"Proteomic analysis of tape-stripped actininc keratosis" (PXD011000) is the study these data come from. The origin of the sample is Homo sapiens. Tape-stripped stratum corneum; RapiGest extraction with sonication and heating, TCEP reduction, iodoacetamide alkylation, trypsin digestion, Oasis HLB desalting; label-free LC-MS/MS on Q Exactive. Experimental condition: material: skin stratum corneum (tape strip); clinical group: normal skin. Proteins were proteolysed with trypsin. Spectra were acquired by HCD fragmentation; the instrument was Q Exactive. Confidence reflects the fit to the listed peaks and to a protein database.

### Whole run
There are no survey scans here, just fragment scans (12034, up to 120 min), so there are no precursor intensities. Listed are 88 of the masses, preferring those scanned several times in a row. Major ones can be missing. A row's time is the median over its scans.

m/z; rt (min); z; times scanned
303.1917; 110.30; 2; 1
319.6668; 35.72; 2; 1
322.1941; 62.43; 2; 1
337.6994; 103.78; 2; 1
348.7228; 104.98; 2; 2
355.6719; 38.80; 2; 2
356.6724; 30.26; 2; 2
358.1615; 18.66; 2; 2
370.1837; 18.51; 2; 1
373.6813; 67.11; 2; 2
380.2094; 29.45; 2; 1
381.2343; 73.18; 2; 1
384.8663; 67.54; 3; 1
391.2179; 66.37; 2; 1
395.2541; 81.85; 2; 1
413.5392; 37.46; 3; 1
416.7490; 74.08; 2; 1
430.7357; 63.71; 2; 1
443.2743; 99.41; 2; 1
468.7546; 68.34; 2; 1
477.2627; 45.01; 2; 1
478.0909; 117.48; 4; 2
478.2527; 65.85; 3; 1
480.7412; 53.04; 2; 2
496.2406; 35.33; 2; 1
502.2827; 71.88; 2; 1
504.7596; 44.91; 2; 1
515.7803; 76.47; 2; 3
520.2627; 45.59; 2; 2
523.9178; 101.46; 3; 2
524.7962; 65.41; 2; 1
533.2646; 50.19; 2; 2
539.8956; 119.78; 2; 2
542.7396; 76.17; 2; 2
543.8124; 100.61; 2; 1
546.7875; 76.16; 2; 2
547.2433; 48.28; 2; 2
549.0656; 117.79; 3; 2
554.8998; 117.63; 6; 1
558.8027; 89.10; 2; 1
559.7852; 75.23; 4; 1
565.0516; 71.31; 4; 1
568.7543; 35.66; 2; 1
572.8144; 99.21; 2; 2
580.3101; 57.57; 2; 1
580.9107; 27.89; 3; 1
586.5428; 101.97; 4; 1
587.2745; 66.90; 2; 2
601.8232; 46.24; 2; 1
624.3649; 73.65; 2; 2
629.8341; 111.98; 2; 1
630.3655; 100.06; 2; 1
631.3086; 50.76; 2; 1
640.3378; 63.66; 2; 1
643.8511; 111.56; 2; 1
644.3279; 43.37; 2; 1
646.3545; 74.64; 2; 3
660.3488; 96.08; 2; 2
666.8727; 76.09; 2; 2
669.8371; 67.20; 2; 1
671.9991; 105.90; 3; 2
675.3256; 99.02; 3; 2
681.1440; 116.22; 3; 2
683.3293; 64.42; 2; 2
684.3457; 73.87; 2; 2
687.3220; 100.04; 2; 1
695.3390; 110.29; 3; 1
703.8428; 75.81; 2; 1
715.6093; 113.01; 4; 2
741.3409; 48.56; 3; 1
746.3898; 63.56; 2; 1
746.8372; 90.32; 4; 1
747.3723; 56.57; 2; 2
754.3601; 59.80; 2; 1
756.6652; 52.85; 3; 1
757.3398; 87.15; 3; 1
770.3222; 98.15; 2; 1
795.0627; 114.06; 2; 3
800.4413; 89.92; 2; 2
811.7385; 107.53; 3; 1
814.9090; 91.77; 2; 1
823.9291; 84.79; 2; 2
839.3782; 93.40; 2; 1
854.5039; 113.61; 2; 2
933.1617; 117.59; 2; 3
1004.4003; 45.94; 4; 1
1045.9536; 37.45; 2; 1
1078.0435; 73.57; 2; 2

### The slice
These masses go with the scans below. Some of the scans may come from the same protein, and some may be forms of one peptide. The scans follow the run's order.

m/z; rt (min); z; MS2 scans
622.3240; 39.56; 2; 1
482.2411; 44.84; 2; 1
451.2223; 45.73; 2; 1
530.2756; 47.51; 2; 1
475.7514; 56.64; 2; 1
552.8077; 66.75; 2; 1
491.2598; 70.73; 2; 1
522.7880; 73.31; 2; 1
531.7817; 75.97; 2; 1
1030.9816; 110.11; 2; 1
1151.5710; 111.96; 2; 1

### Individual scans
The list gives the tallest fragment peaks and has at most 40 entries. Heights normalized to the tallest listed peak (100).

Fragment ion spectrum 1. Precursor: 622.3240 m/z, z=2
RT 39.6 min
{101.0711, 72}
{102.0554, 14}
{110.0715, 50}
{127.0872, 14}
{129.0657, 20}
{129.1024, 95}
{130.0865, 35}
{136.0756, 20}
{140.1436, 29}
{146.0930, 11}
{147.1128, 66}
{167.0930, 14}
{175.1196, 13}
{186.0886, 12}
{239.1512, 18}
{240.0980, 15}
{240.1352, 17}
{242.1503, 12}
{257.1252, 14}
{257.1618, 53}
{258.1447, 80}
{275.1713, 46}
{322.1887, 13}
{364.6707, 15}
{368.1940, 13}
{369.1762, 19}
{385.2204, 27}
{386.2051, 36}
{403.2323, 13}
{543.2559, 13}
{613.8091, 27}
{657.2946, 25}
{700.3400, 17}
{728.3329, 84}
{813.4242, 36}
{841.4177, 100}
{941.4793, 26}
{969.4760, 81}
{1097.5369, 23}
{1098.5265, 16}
Proposed sequence: (cam)-RAEENALQQK (uncertain); alternatively RAE(cam)ENALQQK (outside chance); alternatively RAEE(cam)NALQQK (outside chance)
Positional isomers that this scan does not fully resolve.
Ions assigned, taking the likeliest candidate: 101.0711 is imm. Q, 102.0554 is imm. E, 129.1024 is y1-H2O, 130.0865 is y1-NH3, 147.1128 is y1, 186.0886 is internal NA, 242.1503 is internal LQ, 257.1252 is internal QQ, 257.1618 is y2-H2O, 258.1447 is y2-NH3, 275.1713 is y2, 364.6707 is b6++, 385.2204 is y3-H2O, 386.2051 is y3-NH3, 403.2323 is y3, 543.2559 is b4, 613.8091 is precursor-NH3++, 657.2946 is b5, 700.3400 is a6, 728.3329 is b6, 813.4242 is a7, 841.4177 is b7, 941.4793 is y8-H2O, 969.4760 is b8, 1097.5369 is b9

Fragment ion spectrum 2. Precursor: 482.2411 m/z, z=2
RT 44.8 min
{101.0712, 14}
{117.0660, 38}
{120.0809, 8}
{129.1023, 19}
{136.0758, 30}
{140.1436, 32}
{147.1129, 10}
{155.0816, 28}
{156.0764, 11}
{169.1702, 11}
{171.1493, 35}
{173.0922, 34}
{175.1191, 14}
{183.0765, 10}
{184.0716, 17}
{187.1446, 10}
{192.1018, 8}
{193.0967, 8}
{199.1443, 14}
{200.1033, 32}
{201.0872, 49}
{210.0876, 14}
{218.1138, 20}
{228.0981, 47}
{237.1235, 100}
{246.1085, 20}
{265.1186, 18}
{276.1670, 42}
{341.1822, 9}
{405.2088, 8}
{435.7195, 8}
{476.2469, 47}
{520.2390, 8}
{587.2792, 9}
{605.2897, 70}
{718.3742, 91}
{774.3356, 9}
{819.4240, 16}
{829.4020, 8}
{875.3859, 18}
Proposed sequence: (cam)-STLEAETR (probable)
Ions assigned: 117.0660 is a1, 173.0922 is internal EA-CO, 175.1191 is y1, 183.0765 is internal EA-H2O, 201.0872 is internal EA, 218.1138 is a2, 228.0981 is b2-H2O, 246.1085 is b2, 276.1670 is y2, 341.1822 is b3-H2O, 405.2088 is y3, 476.2469 is y4, 587.2792 is y5-H2O, 605.2897 is y5, 718.3742 is y6, 819.4240 is y7

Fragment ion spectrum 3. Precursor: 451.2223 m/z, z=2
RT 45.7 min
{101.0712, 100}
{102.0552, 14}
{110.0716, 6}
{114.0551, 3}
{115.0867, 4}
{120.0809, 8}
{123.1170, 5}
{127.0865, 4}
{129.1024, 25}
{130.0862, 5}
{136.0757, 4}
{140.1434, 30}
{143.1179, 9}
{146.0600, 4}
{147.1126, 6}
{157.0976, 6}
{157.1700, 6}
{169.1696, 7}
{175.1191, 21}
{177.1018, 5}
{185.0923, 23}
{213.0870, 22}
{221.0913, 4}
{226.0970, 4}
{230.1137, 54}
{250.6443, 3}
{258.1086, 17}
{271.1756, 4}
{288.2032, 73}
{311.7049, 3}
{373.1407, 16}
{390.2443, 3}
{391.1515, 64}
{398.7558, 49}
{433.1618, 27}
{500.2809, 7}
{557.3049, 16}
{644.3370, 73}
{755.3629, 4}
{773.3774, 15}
Proposed sequence: (cam)-AESGPDLR (probable)
Ions assigned: 101.0712 is a1, 102.0552 is imm. E, 175.1191 is y1, 185.0923 is internal PD-CO, 213.0870 is internal PD, 230.1137 is a2, 250.6443 is y4++, 258.1086 is b2, 271.1756 is y2-NH3, 288.2032 is y2, 500.2809 is y4, 557.3049 is y5, 644.3370 is y6, 755.3629 is y7-H2O, 773.3774 is y7

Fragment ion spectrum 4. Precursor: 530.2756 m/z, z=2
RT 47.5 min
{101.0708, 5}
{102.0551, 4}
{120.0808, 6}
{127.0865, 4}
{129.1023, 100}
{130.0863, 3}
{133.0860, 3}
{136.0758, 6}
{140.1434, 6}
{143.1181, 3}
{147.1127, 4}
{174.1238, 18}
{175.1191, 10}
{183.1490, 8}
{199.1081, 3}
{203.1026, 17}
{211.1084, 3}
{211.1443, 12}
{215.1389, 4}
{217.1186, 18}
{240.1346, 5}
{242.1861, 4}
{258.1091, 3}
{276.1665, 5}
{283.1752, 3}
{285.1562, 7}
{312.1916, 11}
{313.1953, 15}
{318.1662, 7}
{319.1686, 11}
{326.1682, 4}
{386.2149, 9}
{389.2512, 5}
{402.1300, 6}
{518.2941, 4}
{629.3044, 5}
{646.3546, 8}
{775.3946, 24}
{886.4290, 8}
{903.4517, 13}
Proposed sequence: (cam)-VQEQELTR (probable)
Ions assigned: 101.0708 is imm. Q, 102.0551 is imm. E, 129.1023 is a1, 175.1191 is y1, 215.1389 is internal LT, 258.1091 is internal QE, 276.1665 is y2, 285.1562 is b2, 389.2512 is y3, 518.2941 is y4, 646.3546 is y5, 775.3946 is y6, 886.4290 is y7-NH3, 903.4517 is y7

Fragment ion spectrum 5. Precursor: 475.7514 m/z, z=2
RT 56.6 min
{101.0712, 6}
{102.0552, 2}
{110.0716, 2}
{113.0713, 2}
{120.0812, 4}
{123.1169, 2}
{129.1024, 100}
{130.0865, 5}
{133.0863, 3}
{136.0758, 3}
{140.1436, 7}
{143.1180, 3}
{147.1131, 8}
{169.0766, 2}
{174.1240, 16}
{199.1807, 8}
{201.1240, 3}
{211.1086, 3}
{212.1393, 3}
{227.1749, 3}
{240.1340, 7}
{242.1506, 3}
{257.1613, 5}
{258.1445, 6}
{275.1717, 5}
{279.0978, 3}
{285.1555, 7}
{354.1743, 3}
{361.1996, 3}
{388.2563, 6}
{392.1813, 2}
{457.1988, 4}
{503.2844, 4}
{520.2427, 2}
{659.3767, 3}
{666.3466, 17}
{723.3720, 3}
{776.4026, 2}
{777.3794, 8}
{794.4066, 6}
Proposed sequence: no confident match

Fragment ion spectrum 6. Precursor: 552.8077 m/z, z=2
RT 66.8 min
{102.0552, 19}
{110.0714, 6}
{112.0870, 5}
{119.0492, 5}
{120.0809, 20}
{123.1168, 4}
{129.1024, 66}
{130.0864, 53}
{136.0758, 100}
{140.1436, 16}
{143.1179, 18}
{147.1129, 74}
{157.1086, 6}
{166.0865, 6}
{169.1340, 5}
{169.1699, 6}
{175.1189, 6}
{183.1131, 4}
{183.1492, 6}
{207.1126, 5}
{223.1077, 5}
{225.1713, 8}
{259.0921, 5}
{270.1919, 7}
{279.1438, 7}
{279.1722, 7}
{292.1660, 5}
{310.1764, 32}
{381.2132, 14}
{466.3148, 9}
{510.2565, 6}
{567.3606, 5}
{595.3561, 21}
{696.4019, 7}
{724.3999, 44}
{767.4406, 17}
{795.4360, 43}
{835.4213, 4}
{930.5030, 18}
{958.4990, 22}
Proposed sequence: RLPVEEAYK (secure)
Ions assigned: 102.0552 is imm. E, 112.0870 is imm. R-NH3, 129.1024 is y1-H2O, 130.0864 is y1-NH3, 136.0758 is imm. Y, 147.1129 is y1, 259.0921 is internal EE, 270.1919 is b2, 292.1660 is y2-H2O, 310.1764 is y2, 381.2132 is y3, 466.3148 is b4, 510.2565 is y4, 567.3606 is a5, 595.3561 is b5, 696.4019 is a6, 724.3999 is b6, 767.4406 is a7, 795.4360 is b7, 835.4213 is y7, 930.5030 is a8, 958.4990 is b8

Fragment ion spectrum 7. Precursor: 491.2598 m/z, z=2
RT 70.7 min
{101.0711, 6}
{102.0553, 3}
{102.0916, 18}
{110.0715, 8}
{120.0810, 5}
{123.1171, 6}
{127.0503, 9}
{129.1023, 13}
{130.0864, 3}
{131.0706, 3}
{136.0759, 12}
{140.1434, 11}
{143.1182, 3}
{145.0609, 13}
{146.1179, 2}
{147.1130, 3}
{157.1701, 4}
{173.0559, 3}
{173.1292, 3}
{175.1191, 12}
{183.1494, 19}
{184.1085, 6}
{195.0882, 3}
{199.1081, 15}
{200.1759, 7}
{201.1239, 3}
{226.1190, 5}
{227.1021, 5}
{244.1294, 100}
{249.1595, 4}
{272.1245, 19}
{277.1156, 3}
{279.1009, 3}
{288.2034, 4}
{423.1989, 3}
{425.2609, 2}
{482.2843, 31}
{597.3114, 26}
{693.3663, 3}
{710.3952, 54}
Proposed sequence: (cam)-DVLDGHLR (favoured); alternatively D(cam)VLDGHLR (outside chance)
Positional isomers that this scan does not fully resolve.
Ions assigned, taking the likeliest candidate: 110.0715 is imm. H, 145.0609 is a1, 173.0559 is b1, 175.1191 is y1, 195.0882 is internal GH, 244.1294 is a2, 272.1245 is b2, 288.2034 is y2, 423.1989 is internal LDGH, 425.2609 is y3, 482.2843 is y4, 597.3114 is y5, 693.3663 is y6-NH3, 710.3952 is y6

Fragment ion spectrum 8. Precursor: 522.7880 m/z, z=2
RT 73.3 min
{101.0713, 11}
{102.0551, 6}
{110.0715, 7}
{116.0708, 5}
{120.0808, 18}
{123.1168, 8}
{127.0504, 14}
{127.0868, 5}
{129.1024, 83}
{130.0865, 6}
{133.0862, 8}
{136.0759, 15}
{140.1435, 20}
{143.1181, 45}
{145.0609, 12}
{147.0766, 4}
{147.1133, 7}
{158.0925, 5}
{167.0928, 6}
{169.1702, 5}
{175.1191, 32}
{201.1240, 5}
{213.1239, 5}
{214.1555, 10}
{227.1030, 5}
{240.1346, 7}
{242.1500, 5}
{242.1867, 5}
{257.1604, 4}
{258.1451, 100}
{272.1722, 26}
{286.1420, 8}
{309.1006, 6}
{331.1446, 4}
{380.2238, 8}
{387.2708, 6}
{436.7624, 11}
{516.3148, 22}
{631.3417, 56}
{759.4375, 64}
Proposed sequence: (cam)-DLKDEIVR (favoured); alternatively D(cam)LKDEIVR (outside chance)
Positional isomers that this scan does not fully resolve.
Ions assigned, taking the likeliest candidate: 102.0551 is imm. E, 145.0609 is a1, 158.0925 is y1-NH3, 175.1191 is y1, 242.1867 is internal LK, 257.1604 is y2-NH3, 258.1451 is a2, 286.1420 is b2, 380.2238 is y6++, 387.2708 is y3, 436.7624 is y7++, 516.3148 is y4, 631.3417 is y5, 759.4375 is y6

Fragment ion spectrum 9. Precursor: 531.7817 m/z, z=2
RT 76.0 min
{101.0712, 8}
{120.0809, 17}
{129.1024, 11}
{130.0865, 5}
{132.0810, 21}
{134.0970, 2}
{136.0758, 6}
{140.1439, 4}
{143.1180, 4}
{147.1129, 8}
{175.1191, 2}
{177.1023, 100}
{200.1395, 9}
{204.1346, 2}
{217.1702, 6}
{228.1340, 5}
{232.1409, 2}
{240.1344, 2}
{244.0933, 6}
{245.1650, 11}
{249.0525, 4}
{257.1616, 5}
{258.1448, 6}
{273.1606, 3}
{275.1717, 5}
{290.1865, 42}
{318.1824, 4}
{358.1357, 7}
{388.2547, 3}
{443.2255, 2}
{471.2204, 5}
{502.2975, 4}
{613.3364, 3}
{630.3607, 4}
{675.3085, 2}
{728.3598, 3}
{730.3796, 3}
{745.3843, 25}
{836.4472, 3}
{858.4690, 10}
Proposed sequence: (cam)-FLDQNLQK (probable)
Ions assigned: 101.0712 is imm. Q, 120.0809 is imm. F, 129.1024 is y1-H2O, 130.0865 is y1-NH3, 147.1129 is y1, 177.1023 is a1, 200.1395 is internal NL-CO, 228.1340 is internal NL, 244.0933 is internal DQ, 257.1616 is y2-H2O, 258.1448 is y2-NH3, 275.1717 is y2, 290.1865 is a2, 318.1824 is b2, 358.1357 is internal DQN, 388.2547 is y3, 471.2204 is internal LDQN, 502.2975 is y4, 613.3364 is y5-NH3, 630.3607 is y5, 675.3085 is b5, 728.3598 is y6-NH3, 745.3843 is y6, 858.4690 is y7

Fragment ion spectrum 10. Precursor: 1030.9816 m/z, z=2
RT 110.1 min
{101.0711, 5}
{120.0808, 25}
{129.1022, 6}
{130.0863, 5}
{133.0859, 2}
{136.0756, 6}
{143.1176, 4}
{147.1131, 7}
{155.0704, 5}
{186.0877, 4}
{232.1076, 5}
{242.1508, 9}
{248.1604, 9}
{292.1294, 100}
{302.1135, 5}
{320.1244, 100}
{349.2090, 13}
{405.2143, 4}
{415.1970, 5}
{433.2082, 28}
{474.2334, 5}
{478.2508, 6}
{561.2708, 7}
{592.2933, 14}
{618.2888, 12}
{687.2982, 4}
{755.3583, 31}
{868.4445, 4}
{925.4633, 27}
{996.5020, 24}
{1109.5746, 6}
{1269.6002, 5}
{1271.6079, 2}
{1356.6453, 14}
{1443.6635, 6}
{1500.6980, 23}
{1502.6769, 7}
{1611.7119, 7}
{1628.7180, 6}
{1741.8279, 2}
Proposed sequence: (cam)-DFLQGSSC(cam)IAGIYNETTK (uncertain); alternatively D(cam)FLQGSSC(cam)IAGIYNETTK (outside chance)
Positional isomers that this scan does not fully resolve.
Ions assigned, taking the likeliest candidate: 101.0711 is imm. Q, 120.0808 is imm. F, 129.1022 is y1-H2O, 130.0863 is y1-NH3, 136.0756 is imm. Y, 147.1131 is y1, 186.0877 is internal QG, 242.1508 is internal LQ, 248.1604 is y2, 292.1294 is a2, 302.1135 is b2-H2O, 320.1244 is b2, 349.2090 is y3, 405.2143 is a3, 415.1970 is b3-H2O, 433.2082 is b3, 478.2508 is y4, 561.2708 is b4, 592.2933 is y5, 618.2888 is b5, 755.3583 is y6, 868.4445 is y7, 925.4633 is y8, 996.5020 is y9, 1109.5746 is y10, 1356.6453 is y12, 1500.6980 is y14, 1741.8279 is y16

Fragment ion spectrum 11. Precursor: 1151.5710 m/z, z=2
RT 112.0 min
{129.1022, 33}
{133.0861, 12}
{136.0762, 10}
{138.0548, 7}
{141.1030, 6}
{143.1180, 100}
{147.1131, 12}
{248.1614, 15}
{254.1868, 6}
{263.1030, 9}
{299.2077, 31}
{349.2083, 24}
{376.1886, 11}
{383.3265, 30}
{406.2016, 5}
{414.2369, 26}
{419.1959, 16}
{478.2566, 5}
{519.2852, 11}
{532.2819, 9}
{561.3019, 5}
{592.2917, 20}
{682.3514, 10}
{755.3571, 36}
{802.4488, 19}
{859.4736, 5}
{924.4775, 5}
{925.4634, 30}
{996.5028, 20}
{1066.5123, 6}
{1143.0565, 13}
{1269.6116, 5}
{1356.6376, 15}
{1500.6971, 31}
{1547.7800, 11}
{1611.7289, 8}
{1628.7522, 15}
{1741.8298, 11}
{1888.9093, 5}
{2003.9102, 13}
Proposed sequence: (cam)-IKDFLQGSSC(cam)IAGIYNETTK (probable)
Ions assigned: 129.1022 is y1-H2O, 136.0762 is imm. Y, 143.1180 is a1, 147.1131 is y1, 248.1614 is y2, 263.1030 is internal DF, 299.2077 is b2, 349.2083 is y3, 376.1886 is internal DFL, 414.2369 is b3, 478.2566 is y4, 561.3019 is b4, 592.2917 is y5, 755.3571 is y6, 802.4488 is b6, 859.4736 is b7, 925.4634 is y8, 996.5028 is y9, 1066.5123 is y19++, 1143.0565 is precursor-NH3++, 1269.6116 is y11, 1356.6376 is y12, 1500.6971 is y14, 1547.7800 is b14, 1611.7289 is y15-NH3, 1628.7522 is y15, 1741.8298 is y16, 1888.9093 is y17, 2003.9102 is y18

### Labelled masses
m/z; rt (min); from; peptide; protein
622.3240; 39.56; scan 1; (cam)-RAEENALQQK (only a guess); DSP, if the peptide is right
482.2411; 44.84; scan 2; (cam)-STLEAETR; DSP
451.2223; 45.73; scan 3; (cam)-AESGPDLR; DSP
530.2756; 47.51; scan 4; (cam)-VQEQELTR; DSP
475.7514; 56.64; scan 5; no label; -
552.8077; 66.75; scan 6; RLPVEEAYK; DSP
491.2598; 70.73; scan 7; (cam)-DVLDGHLR (site uncertain); DSP
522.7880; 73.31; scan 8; (cam)-DLKDEIVR (site uncertain); DSP
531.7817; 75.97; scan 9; (cam)-FLDQNLQK; DSP
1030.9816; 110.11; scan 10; (cam)-DFLQGSSC(cam)IAGIYNETTK (uncertain); DSP, if the peptide is right
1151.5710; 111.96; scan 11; (cam)-IKDFLQGSSC(cam)IAGIYNETTK; DSP

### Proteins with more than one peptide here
- Scans 2, 3, 4, 6, 7, 8, 9 and 11: 8 peptides of Desmoplakin (DSP, P15924). These scans cover residues 20-27, 1057-1064, 1248-1255, 1530-1537, 1638-1645, 1841-1848, 2250-2269 and 2309-2317 of its 2871 residues. Scans 1 and 10 may belong here too.